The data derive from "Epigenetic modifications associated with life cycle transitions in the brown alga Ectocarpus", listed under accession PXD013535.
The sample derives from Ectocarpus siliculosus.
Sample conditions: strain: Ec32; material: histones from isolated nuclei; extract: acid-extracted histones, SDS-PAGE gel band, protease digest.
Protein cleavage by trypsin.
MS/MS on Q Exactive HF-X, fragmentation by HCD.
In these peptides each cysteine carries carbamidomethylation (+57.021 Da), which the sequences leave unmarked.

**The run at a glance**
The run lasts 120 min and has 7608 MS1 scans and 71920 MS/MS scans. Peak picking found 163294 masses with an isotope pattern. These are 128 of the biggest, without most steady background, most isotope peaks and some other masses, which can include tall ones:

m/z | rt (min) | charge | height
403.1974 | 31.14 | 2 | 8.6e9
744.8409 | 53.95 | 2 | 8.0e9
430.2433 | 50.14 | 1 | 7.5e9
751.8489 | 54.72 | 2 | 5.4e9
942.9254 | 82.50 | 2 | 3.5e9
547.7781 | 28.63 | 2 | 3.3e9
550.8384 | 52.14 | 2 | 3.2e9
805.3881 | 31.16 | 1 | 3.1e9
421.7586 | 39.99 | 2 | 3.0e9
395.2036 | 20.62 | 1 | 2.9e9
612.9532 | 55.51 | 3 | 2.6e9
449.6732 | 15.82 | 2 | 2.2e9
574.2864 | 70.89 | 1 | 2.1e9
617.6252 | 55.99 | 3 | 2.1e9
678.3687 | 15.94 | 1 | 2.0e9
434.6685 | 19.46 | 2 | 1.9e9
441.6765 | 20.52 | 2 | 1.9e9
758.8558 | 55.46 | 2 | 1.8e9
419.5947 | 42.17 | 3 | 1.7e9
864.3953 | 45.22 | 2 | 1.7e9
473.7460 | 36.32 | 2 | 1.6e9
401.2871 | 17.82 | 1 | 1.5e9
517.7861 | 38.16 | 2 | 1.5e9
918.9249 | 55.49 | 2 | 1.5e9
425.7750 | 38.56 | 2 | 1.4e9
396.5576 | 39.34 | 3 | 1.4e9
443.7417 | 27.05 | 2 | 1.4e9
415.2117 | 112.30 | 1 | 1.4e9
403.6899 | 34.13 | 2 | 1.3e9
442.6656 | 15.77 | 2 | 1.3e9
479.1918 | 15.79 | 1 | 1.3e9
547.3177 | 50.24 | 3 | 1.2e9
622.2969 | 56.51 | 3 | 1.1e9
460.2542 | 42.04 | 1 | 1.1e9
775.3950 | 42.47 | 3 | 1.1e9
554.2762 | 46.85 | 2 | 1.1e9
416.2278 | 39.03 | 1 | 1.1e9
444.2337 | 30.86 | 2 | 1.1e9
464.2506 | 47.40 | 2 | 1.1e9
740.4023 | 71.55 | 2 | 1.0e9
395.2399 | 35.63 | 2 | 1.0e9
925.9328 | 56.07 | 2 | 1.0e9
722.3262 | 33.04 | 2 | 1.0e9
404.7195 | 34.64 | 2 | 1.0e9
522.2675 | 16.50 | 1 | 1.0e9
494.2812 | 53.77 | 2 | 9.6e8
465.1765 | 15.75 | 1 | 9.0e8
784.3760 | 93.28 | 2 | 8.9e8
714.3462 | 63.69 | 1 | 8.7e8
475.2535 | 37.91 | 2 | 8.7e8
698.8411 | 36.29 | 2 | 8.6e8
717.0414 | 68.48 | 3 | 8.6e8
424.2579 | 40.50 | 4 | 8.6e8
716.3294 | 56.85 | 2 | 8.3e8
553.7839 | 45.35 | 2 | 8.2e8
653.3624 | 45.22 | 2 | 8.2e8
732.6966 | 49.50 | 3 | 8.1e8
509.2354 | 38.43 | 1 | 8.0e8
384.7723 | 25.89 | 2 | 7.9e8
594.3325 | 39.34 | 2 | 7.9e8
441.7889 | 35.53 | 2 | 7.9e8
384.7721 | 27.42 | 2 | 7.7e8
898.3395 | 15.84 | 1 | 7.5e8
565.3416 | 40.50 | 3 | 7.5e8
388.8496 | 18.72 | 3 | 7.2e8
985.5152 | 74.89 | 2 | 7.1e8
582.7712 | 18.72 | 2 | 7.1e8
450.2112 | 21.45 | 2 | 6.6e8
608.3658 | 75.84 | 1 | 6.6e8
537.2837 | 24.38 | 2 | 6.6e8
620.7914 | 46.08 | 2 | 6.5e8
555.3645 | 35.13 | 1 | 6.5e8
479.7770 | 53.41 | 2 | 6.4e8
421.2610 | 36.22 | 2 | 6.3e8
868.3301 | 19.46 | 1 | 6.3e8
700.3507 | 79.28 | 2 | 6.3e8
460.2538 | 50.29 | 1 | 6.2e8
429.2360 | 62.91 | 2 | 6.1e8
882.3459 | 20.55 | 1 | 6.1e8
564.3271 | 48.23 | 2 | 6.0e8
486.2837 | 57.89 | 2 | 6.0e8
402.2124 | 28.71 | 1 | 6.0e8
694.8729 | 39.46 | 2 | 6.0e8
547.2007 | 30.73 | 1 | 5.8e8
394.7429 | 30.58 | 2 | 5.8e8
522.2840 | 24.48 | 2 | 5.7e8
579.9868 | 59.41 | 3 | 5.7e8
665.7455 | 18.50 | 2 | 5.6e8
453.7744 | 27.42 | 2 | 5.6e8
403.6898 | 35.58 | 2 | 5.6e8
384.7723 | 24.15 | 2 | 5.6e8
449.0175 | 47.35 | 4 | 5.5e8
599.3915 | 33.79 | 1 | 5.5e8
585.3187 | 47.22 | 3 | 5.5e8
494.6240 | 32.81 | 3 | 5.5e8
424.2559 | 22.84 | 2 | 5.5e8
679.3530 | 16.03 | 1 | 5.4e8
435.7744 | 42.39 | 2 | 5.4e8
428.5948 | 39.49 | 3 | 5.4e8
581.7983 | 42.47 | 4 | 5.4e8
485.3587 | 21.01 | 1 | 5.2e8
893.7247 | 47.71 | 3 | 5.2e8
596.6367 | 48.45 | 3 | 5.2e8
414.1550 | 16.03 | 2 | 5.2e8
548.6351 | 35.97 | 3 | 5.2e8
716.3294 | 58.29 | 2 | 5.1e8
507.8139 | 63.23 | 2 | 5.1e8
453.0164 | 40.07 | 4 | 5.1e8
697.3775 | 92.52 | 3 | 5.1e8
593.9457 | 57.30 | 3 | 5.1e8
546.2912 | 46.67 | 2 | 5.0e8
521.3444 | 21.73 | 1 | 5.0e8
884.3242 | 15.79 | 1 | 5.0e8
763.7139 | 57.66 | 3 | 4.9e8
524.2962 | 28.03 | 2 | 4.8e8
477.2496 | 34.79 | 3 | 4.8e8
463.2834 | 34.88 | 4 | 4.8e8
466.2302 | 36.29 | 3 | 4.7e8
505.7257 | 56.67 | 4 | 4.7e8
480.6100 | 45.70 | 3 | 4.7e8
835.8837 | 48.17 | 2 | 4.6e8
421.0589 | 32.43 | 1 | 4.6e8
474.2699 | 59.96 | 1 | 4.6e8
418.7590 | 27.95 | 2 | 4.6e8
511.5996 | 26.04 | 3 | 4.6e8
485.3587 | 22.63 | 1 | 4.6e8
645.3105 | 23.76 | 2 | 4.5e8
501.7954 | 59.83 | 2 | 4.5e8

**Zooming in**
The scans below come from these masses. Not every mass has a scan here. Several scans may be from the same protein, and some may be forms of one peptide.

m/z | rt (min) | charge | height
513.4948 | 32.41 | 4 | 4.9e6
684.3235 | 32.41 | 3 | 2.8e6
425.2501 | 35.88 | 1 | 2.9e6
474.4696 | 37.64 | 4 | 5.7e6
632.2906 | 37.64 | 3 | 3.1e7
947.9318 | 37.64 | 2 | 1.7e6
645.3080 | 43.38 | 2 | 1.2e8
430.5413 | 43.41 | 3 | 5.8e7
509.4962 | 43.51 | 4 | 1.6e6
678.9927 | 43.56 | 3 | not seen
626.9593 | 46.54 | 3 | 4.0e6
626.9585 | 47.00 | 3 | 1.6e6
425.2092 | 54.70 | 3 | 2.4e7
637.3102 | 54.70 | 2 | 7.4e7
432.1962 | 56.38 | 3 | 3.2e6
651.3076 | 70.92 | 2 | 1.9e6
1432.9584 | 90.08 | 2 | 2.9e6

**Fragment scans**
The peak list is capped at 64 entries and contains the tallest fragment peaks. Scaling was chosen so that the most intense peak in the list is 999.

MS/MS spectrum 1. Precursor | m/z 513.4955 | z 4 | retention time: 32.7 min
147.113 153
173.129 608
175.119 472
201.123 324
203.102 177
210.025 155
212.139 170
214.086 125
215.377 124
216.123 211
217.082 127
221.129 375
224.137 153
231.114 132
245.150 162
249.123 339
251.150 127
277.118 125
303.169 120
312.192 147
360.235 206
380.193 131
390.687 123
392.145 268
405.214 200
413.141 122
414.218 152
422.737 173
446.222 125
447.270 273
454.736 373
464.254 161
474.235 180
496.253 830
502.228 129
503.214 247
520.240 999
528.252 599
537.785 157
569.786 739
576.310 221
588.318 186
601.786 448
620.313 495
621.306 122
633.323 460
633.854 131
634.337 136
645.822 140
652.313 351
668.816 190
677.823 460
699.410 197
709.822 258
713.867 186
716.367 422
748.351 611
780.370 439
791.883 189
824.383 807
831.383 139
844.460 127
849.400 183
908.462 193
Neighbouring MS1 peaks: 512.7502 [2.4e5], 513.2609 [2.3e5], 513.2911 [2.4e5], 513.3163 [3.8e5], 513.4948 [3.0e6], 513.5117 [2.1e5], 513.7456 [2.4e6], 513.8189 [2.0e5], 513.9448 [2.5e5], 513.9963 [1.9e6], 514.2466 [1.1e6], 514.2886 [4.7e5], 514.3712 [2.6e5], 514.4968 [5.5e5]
Ranking:
1. KFEDIDTFM(ox)KGM(ox)ESGKR	0.99
Source protein: Uncharacterized protein (Esi_0003_0221, D7FW46)
Interpreted peaks: 175.119 (y1), 217.082 (int(DT)), 221.129 (int(TF-CO)), 224.137 (y4^2), 231.114 (int(TF-H2O)), 249.123 (int(TF)), 277.118 (int(FE)), 360.235 (y3), 390.687 (y7^2), 392.145 (int(FED)), 405.214 (b3), 422.737 (y8-CH4SO^2), 446.222 (y8-NH3^2), 447.270 (y4), 454.736 (y8^2), 496.253 (y9-CH4SO^2), 502.228 (b4-H2O), 503.214 (b4-NH3), 520.240 (b4), 528.252 (y9^2), 569.786 (y10-CH4SO^2), 576.310 (y5), 601.786 (y10^2), 620.313 (y11-CH4SO^2), 633.323 (b5), 652.313 (y11^2), 677.823 (y12-CH4SO^2), 709.822 (y12^2), 716.367 (y7-CH4SO), 748.351 (b6), 780.370 (y7), 831.383 (b7-H2O), 844.460 (y8-CH4SO), 849.400 (b7), 908.462 (y8)

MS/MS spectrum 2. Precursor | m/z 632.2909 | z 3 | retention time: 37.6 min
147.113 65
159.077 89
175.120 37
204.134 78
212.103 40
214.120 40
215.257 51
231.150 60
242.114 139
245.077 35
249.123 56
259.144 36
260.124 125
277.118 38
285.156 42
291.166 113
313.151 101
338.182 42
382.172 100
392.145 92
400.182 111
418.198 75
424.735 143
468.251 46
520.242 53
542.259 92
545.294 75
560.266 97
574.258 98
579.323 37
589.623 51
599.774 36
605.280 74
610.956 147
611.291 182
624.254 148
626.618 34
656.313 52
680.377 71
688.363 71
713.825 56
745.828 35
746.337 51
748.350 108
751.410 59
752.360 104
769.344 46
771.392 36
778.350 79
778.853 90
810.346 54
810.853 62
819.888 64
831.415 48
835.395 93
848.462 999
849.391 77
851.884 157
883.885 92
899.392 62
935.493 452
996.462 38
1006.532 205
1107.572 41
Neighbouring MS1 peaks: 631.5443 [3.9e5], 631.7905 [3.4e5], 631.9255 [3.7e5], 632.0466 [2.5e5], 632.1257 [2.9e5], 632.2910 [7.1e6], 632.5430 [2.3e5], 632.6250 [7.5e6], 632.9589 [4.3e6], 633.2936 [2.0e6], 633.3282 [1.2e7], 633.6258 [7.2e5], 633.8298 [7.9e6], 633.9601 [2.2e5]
Against scan 1, the neutral mass is about 156.10 Da lighter. Shared peaks include that scan's b4, b6 and b7. Shifted by that mass, divided by the ion's charge: that scan's y3 to 204.134 (y2 here), y4 to 291.166 (y3 here), y7 to 624.254 (y6 here), y8 to 752.360 (y7 here), y11^2 to 574.258 (y10^2 here).
Ranking:
1. KFEDIDTFM(ox)KGM(ox)ESGK	0.99
Source protein: Uncharacterized protein (Esi_0003_0221, D7FW46)
Interpreted peaks: 147.113 (y1), 204.134 (y2), 259.144 (b2-NH3), 291.166 (y3), 392.145 (int(FED)), 520.242 (b4), 542.259 (y10-CH4SO^2), 560.266 (y6-CH4SO), 574.258 (y10^2), 610.956 (precursor-CH4SO^3), 611.291 (precursor-CH4SO^3 M+1), 624.254 (y6), 626.618 (precursor-NH3^3), 688.363 (y7-CH4SO), 713.825 (y13-CH4SO^2), 745.828 (y13^2), 748.350 (b6), 752.360 (y7), 778.350 (y14-CH4SO^2), 778.853 (y14-CH4SO^2 M+1), 810.346 (y14^2), 810.853 (y14^2 M+1), 835.395 (y8-CH4SO), 849.391 (b7), 851.884 (y15-CH4SO^2), 883.885 (y15^2), 899.392 (y8), 996.462 (b8)

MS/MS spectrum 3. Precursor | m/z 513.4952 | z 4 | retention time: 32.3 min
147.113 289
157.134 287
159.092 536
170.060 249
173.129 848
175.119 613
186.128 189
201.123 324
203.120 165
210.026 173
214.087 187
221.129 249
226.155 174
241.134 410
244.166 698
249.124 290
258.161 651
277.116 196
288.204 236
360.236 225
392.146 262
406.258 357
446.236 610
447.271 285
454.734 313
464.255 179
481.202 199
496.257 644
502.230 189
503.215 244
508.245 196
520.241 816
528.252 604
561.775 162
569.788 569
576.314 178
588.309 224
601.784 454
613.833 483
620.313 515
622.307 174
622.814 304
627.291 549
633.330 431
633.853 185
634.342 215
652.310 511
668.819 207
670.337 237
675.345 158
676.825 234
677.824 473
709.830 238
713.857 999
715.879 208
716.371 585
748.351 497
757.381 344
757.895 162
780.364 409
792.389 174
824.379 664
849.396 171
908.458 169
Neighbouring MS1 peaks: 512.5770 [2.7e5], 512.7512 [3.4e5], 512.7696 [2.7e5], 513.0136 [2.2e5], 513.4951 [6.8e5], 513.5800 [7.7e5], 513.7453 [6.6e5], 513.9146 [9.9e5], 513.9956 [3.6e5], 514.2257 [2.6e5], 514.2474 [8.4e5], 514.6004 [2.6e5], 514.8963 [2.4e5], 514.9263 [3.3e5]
The same precursor as scan 1 and at about the same time. The peaks in common include that scan's y5, y7, y8, y8^2, y9^2, y10^2, y11^2 and y12^2.
Ranking:
1. KFEDIDTFM(ox)KGM(ox)ESGKR	0.99
Source protein: Uncharacterized protein (Esi_0003_0221, D7FW46)
Interpreted peaks: 175.119 (y1), 258.161 (b2-H2O), 360.236 (y3), 392.146 (int(FED)), 447.271 (y4), 454.734 (y8^2), 496.257 (y9-CH4SO^2), 502.230 (b4-H2O), 503.215 (b4-NH3), 520.241 (b4), 528.252 (y9^2), 569.788 (y10-CH4SO^2), 576.314 (y5), 601.784 (y10^2), 620.313 (y11-CH4SO^2), 627.291 (b10-H2O^2), 633.330 (b5), 652.310 (y11^2), 677.824 (y12-CH4SO^2), 709.830 (y12^2), 716.371 (y7-CH4SO), 748.351 (b6), 780.364 (y7), 849.396 (b7), 908.458 (y8)

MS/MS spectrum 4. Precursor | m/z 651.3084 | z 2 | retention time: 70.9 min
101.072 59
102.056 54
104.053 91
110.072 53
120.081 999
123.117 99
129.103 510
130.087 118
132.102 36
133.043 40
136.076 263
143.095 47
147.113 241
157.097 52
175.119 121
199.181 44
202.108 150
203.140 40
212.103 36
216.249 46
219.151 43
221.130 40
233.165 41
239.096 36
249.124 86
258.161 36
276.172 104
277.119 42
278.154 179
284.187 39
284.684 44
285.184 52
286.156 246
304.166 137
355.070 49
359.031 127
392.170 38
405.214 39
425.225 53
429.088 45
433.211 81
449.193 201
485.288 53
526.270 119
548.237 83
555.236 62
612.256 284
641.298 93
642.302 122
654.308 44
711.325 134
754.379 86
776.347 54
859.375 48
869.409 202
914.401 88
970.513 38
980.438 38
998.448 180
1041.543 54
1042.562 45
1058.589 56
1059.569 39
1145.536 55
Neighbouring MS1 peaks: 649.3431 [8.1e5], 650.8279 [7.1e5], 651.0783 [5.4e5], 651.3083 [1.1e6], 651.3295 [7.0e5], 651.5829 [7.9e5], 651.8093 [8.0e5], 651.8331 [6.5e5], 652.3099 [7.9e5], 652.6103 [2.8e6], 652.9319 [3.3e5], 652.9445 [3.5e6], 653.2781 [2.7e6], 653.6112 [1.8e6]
Ranking:
1. (fo)-KFEDIDTFMK	0.90
Source protein: Uncharacterized protein (Esi_0003_0221, D7FW46)
Interpreted peaks: 102.056 (imm E), 104.053 (imm M), 120.081 (imm F), 129.103 (a1), 130.087 (y1-NH3), 147.113 (y1), 157.097 (b1), 221.130 (int(TF-CO)), 249.124 (int(TF)), 276.172 (a2), 277.119 (int(FE)), 278.154 (y2), 286.156 (b2-H2O), 304.166 (b2), 405.214 (a3), 425.225 (y3), 433.211 (b3), 526.270 (y4), 548.237 (b4), 641.298 (y5), 642.302 (precursor-H2O^2), 754.379 (y6), 776.347 (b6), 869.409 (y7), 980.438 (y8-H2O), 998.448 (y8)

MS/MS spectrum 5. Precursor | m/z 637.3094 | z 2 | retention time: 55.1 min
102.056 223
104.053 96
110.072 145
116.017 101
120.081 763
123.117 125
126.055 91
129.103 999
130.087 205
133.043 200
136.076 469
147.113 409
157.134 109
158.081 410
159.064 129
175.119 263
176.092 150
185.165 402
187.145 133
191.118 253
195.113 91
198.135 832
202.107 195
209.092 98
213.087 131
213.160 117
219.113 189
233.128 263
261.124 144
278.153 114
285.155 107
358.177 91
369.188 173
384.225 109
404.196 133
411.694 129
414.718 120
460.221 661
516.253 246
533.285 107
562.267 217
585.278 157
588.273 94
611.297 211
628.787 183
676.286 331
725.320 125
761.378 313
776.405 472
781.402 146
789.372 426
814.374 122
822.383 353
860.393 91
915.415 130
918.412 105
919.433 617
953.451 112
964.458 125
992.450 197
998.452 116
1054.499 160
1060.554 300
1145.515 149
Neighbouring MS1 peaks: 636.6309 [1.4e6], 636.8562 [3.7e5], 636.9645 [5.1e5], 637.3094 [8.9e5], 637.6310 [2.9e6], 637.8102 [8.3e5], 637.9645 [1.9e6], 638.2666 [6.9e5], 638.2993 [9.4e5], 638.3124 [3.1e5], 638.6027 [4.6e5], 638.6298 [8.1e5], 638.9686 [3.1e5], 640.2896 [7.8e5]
Against scan 4, this peptide measures about 28.00 Da lighter. Recurring here: scan 4's y1, y2 and y8.
Ranking:
1. KFEDIDTFMK	0.90
Source protein: Uncharacterized protein (Esi_0003_0221, D7FW46)
Interpreted peaks: 102.056 (imm E), 104.053 (imm M), 120.081 (imm F), 129.103 (y1-H2O), 130.087 (y1-NH3), 147.113 (y1), 261.124 (y2-NH3), 278.153 (y2), 369.188 (y6-NH3^2), 628.787 (precursor-NH3^2), 998.452 (y8), 1145.515 (y9)
Another precursor seems to contribute: FATGDGIYLCR (2+, m/z 636.81): 175.119 (y1), 219.113 (b2), 611.297 (y4), 781.402 (y6), 953.451 (y8), 1054.499 (y9)

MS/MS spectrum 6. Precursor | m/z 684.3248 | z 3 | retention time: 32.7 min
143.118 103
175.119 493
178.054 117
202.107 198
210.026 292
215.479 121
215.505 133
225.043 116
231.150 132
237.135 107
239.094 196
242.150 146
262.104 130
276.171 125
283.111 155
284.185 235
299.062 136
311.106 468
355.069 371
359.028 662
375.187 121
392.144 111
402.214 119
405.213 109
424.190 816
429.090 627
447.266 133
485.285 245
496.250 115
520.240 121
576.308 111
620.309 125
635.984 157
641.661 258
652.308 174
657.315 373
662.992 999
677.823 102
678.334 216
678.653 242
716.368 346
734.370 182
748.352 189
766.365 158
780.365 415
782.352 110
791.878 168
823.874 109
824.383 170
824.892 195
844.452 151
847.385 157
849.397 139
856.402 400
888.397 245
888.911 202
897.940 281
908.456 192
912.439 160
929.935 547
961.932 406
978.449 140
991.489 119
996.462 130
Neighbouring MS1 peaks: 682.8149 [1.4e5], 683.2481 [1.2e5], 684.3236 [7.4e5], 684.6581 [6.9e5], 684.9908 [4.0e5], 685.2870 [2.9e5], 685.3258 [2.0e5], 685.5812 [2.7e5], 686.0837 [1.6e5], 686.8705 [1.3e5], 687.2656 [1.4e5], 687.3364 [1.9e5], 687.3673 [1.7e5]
The same neutral mass as scan 1, in a different charge state and at about the same time. Shared peaks include that scan's b6, b7, y1, y4, y5, y7, y8 and y11^2.
Ranking:
1. KFEDIDTFM(ox)KGM(ox)ESGKR	0.99
Source protein: Uncharacterized protein (Esi_0003_0221, D7FW46)
Interpreted peaks: 175.119 (y1), 276.171 (b2), 392.144 (int(FED)), 405.213 (b3), 447.266 (y4), 520.240 (b4), 576.308 (y5), 620.309 (y11-CH4SO^2), 652.308 (y11^2), 662.992 (precursor-CH4SO^3), 678.653 (precursor-NH3^3), 716.368 (y7-CH4SO), 734.370 (y13-CH4SO^2), 748.352 (b6), 766.365 (y13^2), 780.365 (y7), 791.878 (y14-CH4SO^2), 823.874 (y14^2), 849.397 (b7), 856.402 (y15-CH4SO^2), 888.397 (y15^2), 908.456 (y8), 929.935 (y16-CH4SO^2), 961.932 (y16^2), 978.449 (b8-H2O), 991.489 (y9-CH4SO), 996.462 (b8)

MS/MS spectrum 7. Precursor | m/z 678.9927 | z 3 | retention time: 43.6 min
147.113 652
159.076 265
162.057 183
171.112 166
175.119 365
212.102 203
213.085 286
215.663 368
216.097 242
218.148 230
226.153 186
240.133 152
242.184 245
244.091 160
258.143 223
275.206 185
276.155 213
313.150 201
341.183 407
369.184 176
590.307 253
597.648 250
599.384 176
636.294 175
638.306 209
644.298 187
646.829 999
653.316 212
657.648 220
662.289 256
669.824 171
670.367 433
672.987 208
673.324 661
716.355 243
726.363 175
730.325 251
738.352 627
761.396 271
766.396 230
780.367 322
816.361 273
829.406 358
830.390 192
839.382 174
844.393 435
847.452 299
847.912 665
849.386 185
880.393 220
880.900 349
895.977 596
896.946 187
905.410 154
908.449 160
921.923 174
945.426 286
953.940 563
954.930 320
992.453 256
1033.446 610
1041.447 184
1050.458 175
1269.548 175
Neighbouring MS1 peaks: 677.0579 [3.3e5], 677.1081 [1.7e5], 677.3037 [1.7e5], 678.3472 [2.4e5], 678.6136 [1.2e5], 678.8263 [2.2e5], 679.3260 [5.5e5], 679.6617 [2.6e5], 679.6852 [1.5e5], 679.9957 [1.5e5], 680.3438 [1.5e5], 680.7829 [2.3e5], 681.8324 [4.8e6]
Against scan 3, the neutral mass is about 16.00 Da lighter. Recurring here: that scan's b7, y1, y7 and y8. Shifted by that mass, divided by the ion's charge: scan 3's y11^2 to 644.298.
Ranking:
1. KFEDIDTFMKGM(ox)ESGKR	0.90
Source protein: Uncharacterized protein (Esi_0003_0221, D7FW46)
Interpreted peaks: 175.119 (y1), 644.298 (y11^2), 657.648 (precursor-CH4SO^3), 672.987 (precursor-H2O^3), 673.324 (precursor-NH3^3), 730.325 (b12^2), 780.367 (y7), 849.386 (b7), 880.393 (y15^2), 880.900 (y15^2 M+1), 908.449 (y8), 921.923 (b16-H2O^2), 945.426 (y16-NH3^2), 953.940 (y16^2)

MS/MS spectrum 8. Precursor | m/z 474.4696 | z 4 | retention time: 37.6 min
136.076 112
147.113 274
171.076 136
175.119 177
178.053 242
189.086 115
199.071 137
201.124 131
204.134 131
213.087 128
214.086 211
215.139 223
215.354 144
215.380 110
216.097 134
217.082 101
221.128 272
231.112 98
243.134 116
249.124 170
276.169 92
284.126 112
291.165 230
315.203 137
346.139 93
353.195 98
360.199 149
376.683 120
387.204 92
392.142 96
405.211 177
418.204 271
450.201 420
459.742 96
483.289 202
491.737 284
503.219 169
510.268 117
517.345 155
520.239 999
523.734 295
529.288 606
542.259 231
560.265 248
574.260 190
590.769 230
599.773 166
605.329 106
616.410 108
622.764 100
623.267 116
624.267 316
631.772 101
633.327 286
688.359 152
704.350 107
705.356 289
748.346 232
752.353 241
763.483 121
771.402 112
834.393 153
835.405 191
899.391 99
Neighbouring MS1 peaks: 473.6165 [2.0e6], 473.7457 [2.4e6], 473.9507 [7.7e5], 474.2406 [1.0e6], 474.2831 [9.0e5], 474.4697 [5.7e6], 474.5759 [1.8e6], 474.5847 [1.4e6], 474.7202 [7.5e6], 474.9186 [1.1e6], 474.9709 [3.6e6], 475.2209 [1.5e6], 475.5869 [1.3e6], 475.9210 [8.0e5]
The same neutral mass as scan 2, at another charge and at about the same time. Shared peaks include scan 2's b6, y1, y2, y3, y6, y7, y8 and y10^2.
Ranking:
1. KFEDIDTFM(ox)KGM(ox)ESGK	0.99
Source protein: Uncharacterized protein (Esi_0003_0221, D7FW46)
Interpreted peaks: 147.113 (y1), 204.134 (y2), 276.169 (b2), 284.126 (y5^2), 291.165 (y3), 376.683 (y7^2), 387.204 (b3-H2O), 392.142 (int(FED)), 405.211 (b3), 418.204 (y8-CH4SO^2), 450.201 (y8^2), 491.737 (y9-CH4SO^2), 503.219 (b4-NH3), 520.239 (b4), 523.734 (y9^2), 542.259 (y10-CH4SO^2), 560.265 (y6-CH4SO), 574.260 (y10^2), 599.773 (y11-CH4SO^2), 605.329 (a5), 622.764 (y11-H2O^2), 623.267 (y11-NH3^2), 624.267 (y6), 631.772 (y11^2), 633.327 (b5), 688.359 (y7-CH4SO), 748.346 (b6), 752.353 (y7), 899.391 (y8)

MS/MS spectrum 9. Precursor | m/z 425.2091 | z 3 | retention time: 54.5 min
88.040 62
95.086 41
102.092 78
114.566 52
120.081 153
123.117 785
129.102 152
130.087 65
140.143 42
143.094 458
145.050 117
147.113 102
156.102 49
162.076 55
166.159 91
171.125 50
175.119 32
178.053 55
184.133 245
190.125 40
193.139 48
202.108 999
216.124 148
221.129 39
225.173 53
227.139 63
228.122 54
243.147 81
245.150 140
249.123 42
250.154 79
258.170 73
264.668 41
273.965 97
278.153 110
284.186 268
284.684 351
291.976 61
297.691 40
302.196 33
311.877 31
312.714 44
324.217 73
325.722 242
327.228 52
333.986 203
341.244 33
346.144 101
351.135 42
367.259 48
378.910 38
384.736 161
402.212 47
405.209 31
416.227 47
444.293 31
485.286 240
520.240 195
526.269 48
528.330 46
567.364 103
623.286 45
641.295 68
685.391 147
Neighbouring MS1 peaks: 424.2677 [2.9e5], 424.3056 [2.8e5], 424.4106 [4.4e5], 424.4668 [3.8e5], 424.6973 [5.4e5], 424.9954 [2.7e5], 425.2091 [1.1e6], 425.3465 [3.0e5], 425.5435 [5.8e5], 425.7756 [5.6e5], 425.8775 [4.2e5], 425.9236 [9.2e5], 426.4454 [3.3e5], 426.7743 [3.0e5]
Relative to scan 4, this peptide measures about 28.00 Da lighter. Recurring here: scan 4's y1, y2, y4 and y5. Moved by the same mass: scan 4's b3 to 405.209, b4 to 520.240.
Ranking:
1. KFEDIDTFMK	0.90
Source protein: Uncharacterized protein (Esi_0003_0221, D7FW46)
Interpreted peaks: 88.040 (imm D), 120.081 (imm F), 129.102 (y1-H2O), 130.087 (y1-NH3), 147.113 (y1), 278.153 (y2), 405.209 (b3), 520.240 (b4), 526.269 (y4), 623.286 (y5-H2O), 641.295 (y5)

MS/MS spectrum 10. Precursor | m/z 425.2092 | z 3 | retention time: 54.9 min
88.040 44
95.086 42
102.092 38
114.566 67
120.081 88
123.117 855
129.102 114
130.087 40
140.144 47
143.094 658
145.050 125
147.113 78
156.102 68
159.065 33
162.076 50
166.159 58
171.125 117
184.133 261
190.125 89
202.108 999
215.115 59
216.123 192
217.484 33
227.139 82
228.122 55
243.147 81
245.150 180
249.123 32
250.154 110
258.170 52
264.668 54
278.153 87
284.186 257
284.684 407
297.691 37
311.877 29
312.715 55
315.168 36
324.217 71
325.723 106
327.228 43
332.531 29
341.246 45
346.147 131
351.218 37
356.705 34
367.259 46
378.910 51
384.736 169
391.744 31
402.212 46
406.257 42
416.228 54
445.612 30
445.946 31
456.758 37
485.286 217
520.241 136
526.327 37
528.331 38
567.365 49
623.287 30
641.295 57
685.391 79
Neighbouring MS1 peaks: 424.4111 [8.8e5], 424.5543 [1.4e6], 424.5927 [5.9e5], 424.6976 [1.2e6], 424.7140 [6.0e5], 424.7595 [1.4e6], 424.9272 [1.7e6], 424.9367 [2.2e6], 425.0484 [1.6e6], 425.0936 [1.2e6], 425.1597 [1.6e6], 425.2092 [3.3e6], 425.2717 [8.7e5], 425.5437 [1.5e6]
The same precursor as scan 9 and at about the same time. Recurring here: that scan's b4, y1, y2 and y5.
Ranking:
1. KFEDIDTFMK	0.90
Source protein: Uncharacterized protein (Esi_0003_0221, D7FW46)
Interpreted peaks: 88.040 (imm D), 120.081 (imm F), 129.102 (y1-H2O), 130.087 (y1-NH3), 147.113 (y1), 278.153 (y2), 520.241 (b4), 623.287 (y5-H2O), 641.295 (y5)

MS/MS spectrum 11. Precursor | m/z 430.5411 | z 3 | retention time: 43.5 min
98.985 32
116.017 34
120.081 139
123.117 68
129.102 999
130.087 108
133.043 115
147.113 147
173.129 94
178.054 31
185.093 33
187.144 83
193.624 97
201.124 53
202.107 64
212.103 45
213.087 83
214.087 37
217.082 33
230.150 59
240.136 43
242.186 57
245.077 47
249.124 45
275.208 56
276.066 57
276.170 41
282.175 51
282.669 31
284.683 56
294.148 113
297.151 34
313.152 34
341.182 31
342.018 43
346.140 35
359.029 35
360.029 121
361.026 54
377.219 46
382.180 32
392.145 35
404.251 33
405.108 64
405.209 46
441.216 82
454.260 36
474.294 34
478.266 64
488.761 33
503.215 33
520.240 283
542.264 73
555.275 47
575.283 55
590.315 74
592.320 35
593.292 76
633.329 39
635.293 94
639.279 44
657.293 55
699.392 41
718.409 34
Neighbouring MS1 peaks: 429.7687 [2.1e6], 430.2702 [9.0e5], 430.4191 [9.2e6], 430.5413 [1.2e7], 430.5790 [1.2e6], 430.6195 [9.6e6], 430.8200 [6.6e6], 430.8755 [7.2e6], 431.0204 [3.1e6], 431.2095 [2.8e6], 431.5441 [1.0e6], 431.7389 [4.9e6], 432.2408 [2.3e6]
Compared with scan 10, the neutral mass is about 16.00 Da heavier. Shared peaks include scan 10's b4 and y1. Shifted by that mass: scan 10's y2 to 294.148, y5 to 657.293.
Ranking:
1. KFEDIDTFM(ox)K	0.99
Source protein: Uncharacterized protein (Esi_0003_0221, D7FW46)
Interpreted peaks: 120.081 (imm F), 129.102 (y1-H2O), 130.087 (y1-NH3), 147.113 (y1), 230.150 (y2-CH4SO), 276.170 (b2), 294.148 (y2), 377.219 (a3), 392.145 (int(FED)), 405.209 (b3), 441.216 (y3), 478.266 (y4-CH4SO), 503.215 (b4-NH3), 520.240 (b4), 542.264 (y4), 593.292 (y5-CH4SO), 633.329 (b5), 639.279 (y5-H2O), 657.293 (y5)

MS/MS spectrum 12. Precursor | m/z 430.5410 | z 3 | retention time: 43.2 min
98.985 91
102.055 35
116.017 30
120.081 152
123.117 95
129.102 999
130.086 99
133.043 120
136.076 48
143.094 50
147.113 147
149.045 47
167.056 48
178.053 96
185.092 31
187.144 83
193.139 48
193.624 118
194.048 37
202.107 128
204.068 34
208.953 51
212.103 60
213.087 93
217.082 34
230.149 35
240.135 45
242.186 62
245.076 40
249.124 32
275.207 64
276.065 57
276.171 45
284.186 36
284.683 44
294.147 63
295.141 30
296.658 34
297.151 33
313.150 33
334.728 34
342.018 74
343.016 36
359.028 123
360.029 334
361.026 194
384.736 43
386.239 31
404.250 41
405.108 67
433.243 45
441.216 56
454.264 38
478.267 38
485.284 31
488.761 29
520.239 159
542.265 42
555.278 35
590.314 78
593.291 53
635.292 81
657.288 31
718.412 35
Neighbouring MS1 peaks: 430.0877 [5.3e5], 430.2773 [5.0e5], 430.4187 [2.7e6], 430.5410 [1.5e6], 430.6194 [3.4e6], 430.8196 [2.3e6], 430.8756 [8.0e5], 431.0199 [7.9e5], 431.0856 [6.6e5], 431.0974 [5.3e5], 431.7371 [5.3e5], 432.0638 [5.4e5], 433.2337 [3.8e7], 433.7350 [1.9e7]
The same precursor as scan 11 and at about the same time. Shared peaks include that scan's b2, b4, y1, y2, y3, y4 and y5.
Ranking:
1. KFEDIDTFM(ox)K	0.99
Source protein: Uncharacterized protein (Esi_0003_0221, D7FW46)
Interpreted peaks: 102.055 (imm E), 120.081 (imm F), 129.102 (y1-H2O), 130.086 (y1-NH3), 147.113 (y1), 230.149 (y2-CH4SO), 276.171 (b2), 294.147 (y2), 441.216 (y3), 478.267 (y4-CH4SO), 520.239 (b4), 542.265 (y4), 593.291 (y5-CH4SO), 657.288 (y5)

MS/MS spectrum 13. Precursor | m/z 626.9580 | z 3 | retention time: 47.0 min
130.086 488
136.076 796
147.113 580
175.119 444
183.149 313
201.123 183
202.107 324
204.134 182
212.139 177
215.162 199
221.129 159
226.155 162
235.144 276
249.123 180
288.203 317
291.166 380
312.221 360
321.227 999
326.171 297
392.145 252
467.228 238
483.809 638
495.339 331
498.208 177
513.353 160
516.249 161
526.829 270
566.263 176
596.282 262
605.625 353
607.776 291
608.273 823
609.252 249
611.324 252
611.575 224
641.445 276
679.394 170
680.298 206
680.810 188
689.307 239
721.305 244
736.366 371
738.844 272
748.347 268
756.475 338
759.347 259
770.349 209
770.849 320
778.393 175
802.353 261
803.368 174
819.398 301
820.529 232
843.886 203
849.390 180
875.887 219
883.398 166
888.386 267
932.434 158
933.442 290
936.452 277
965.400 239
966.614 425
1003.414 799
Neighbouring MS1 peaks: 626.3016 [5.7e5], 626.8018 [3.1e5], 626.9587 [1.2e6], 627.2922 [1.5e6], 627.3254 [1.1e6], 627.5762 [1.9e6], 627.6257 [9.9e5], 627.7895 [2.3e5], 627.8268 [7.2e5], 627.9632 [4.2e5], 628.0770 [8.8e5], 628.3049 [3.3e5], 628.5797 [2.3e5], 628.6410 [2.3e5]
Compared with scan 8, the neutral mass is about 16.00 Da lighter. Shared peaks include scan 8's b6, y1, y2 and y3. Moved by the same mass, divided by the ion's charge: scan 8's y6 to 608.273, y7 to 736.366, y8 to 883.398, y10^2 to 566.263.
Ranking:
1. KFEDIDTFM(ox)KGMESGK	0.99
Source protein: Uncharacterized protein (Esi_0003_0221, D7FW46)
Interpreted peaks: 130.086 (y1-NH3), 147.113 (y1), 204.134 (y2), 291.166 (y3), 392.145 (int(FED)), 566.263 (y10^2), 605.625 (precursor-CH4SO^3), 608.273 (y6), 736.366 (y7), 748.347 (b6), 770.349 (y14-CH4SO^2), 770.849 (y14-CH4SO^2 M+1), 802.353 (y14^2), 819.398 (y8-CH4SO), 843.886 (y15-CH4SO^2), 875.887 (y15^2), 883.398 (y8)
Another precursor seems to contribute: FREYYEDM(ox)KYVPLDLRPKK (4+, m/z 627.33): 596.282 (b4), 641.445 (y5), 756.475 (y6), 759.347 (b5), 888.386 (b6), 966.614 (y8), 1003.414 (b7)

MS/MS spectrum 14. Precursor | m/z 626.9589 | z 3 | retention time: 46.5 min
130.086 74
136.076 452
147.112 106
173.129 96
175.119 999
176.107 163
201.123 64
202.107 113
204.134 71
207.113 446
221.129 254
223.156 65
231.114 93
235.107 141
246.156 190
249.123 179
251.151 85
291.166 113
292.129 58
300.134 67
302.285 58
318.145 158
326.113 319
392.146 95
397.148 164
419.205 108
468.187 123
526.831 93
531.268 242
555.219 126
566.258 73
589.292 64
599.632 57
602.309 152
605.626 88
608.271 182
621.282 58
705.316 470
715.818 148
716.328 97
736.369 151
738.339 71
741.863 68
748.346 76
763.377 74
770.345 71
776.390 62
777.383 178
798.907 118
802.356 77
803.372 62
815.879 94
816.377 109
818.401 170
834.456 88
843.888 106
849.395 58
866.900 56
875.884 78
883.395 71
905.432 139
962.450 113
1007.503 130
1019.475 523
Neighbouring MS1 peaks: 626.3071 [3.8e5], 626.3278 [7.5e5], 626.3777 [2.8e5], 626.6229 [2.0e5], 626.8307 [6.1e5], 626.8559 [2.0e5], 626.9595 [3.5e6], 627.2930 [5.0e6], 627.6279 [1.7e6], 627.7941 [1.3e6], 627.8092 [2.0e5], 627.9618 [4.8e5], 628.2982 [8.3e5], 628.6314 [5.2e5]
The same precursor as scan 13 and at about the same time. The peaks in common include that scan's y2, y3, y6, y7, y8, y10^2, y14^2 and y15^2.
Ranking:
1. KFEDIDTFM(ox)KGMESGK	0.90
Source protein: Uncharacterized protein (Esi_0003_0221, D7FW46)
Interpreted peaks: 130.086 (y1-NH3), 147.112 (y1), 204.134 (y2), 291.166 (y3), 566.258 (y10^2), 605.626 (precursor-CH4SO^3), 608.271 (y6), 621.282 (precursor-NH3^3), 736.369 (y7), 748.346 (b6), 802.356 (y14^2), 843.888 (y15-CH4SO^2), 849.395 (b7), 875.884 (y15^2), 883.395 (y8)

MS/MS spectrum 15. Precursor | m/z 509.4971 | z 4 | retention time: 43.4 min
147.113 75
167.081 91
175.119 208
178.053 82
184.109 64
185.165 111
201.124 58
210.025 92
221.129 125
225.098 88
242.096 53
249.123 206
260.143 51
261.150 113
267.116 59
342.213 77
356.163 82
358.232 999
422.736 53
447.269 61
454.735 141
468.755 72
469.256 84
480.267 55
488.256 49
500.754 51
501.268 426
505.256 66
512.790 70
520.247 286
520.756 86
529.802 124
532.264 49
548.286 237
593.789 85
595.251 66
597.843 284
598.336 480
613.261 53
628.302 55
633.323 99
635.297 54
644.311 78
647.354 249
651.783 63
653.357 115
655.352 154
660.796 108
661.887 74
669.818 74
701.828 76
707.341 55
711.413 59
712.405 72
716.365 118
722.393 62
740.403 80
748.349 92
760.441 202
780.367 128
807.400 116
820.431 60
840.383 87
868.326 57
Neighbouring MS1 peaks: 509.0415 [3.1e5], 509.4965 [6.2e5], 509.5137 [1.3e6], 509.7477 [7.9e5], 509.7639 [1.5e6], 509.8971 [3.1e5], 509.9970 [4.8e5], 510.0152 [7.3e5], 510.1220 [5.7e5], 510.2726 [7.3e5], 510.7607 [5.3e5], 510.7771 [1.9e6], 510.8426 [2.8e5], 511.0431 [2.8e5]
Same neutral mass as scan 7, at another charge and at about the same time. Shared peaks include that scan's y1, y7 and y11^2.
Ranking:
1. KFEDIDTFMKGM(ox)ESGKR	0.99
Source protein: Uncharacterized protein (Esi_0003_0221, D7FW46)
Interpreted peaks: 175.119 (y1), 422.736 (y8-CH4SO^2), 447.269 (y4), 454.735 (y8^2), 520.247 (b4), 593.789 (y10^2), 628.302 (b10^2), 633.323 (b5), 635.297 (y11-H2O^2), 644.311 (y11^2), 701.828 (y12^2), 716.365 (y7-CH4SO), 748.349 (b6), 780.367 (y7)

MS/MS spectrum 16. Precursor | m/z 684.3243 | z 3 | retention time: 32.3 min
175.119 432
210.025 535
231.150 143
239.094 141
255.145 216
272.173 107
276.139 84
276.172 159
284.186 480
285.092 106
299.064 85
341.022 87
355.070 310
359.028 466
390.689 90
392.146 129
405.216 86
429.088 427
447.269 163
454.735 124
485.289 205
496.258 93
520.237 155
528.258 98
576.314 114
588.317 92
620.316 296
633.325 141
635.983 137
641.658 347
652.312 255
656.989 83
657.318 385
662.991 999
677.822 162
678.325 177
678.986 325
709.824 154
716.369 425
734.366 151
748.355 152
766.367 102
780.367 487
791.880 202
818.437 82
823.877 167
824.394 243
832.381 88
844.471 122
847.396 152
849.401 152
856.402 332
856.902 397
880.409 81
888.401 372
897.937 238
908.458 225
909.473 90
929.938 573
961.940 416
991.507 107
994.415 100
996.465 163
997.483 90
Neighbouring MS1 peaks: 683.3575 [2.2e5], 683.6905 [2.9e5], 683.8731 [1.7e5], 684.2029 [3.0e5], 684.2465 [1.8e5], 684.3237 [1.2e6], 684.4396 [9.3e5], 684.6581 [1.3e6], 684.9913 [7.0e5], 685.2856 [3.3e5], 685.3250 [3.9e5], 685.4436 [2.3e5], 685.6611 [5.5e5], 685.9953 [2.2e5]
The same neutral mass as scan 3, in a different charge state and at about the same time. The peaks in common include that scan's y4, y5, y7, y8, y8^2, y9^2, y11^2 and y12^2.
Ranking:
1. KFEDIDTFM(ox)KGM(ox)ESGKR	0.99
Source protein: Uncharacterized protein (Esi_0003_0221, D7FW46)
Interpreted peaks: 175.119 (y1), 276.172 (b2), 390.689 (y7^2), 392.146 (int(FED)), 405.216 (b3), 447.269 (y4), 454.735 (y8^2), 520.237 (b4), 528.258 (y9^2), 576.314 (y5), 620.316 (y11-CH4SO^2), 633.325 (b5), 652.312 (y11^2), 662.991 (precursor-CH4SO^3), 677.822 (y12-CH4SO^2), 678.325 (precursor-H2O^3), 709.824 (y12^2), 716.369 (y7-CH4SO), 734.366 (y13-CH4SO^2), 748.355 (b6), 766.367 (y13^2), 780.367 (y7), 791.880 (y14-CH4SO^2), 823.877 (y14^2), 832.381 (b7-NH3), 849.401 (b7), 856.402 (y15-CH4SO^2), 856.902 (y15-CH4SO^2 M+1), 888.401 (y15^2), 908.458 (y8), 929.938 (b16-H2O^2), 961.940 (y16^2), 991.507 (y9-CH4SO), 996.465 (b8)

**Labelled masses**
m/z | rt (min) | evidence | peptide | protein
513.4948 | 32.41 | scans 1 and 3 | KFEDIDTFM(ox)KGM(ox)ESGKR | Uncharacterized protein (D7FW46)
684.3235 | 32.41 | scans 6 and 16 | KFEDIDTFM(ox)KGM(ox)ESGKR | Uncharacterized protein (D7FW46)
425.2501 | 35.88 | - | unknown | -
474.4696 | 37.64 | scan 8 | KFEDIDTFM(ox)KGM(ox)ESGK | Uncharacterized protein (D7FW46)
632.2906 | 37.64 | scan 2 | KFEDIDTFM(ox)KGM(ox)ESGK | Uncharacterized protein (D7FW46)
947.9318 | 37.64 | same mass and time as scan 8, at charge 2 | KFEDIDTFM(ox)KGM(ox)ESGK | Uncharacterized protein (D7FW46)
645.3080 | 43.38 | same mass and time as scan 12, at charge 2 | KFEDIDTFM(ox)K | Uncharacterized protein (D7FW46)
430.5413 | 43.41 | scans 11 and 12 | KFEDIDTFM(ox)K | Uncharacterized protein (D7FW46)
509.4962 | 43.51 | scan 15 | KFEDIDTFMKGM(ox)ESGKR | Uncharacterized protein (D7FW46)
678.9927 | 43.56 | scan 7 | KFEDIDTFMKGM(ox)ESGKR | Uncharacterized protein (D7FW46)
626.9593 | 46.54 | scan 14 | KFEDIDTFM(ox)KGMESGK | Uncharacterized protein (D7FW46)
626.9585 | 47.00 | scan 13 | KFEDIDTFM(ox)KGMESGK | Uncharacterized protein (D7FW46)
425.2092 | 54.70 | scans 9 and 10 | KFEDIDTFMK | Uncharacterized protein (D7FW46)
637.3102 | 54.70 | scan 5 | KFEDIDTFMK | Uncharacterized protein (D7FW46)
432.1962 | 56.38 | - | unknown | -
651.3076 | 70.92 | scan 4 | (fo)-KFEDIDTFMK | Uncharacterized protein (D7FW46)
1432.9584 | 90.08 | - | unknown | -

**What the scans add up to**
- Scans 1, 2, 3, 4, 5, 6, 7, 8, 9, 10, 11, 12, 13, 14, 15 and 16: 3 peptides of Uncharacterized protein (Esi_0003_0221, D7FW46). These scans cover residues 72-88 of its 114 residues.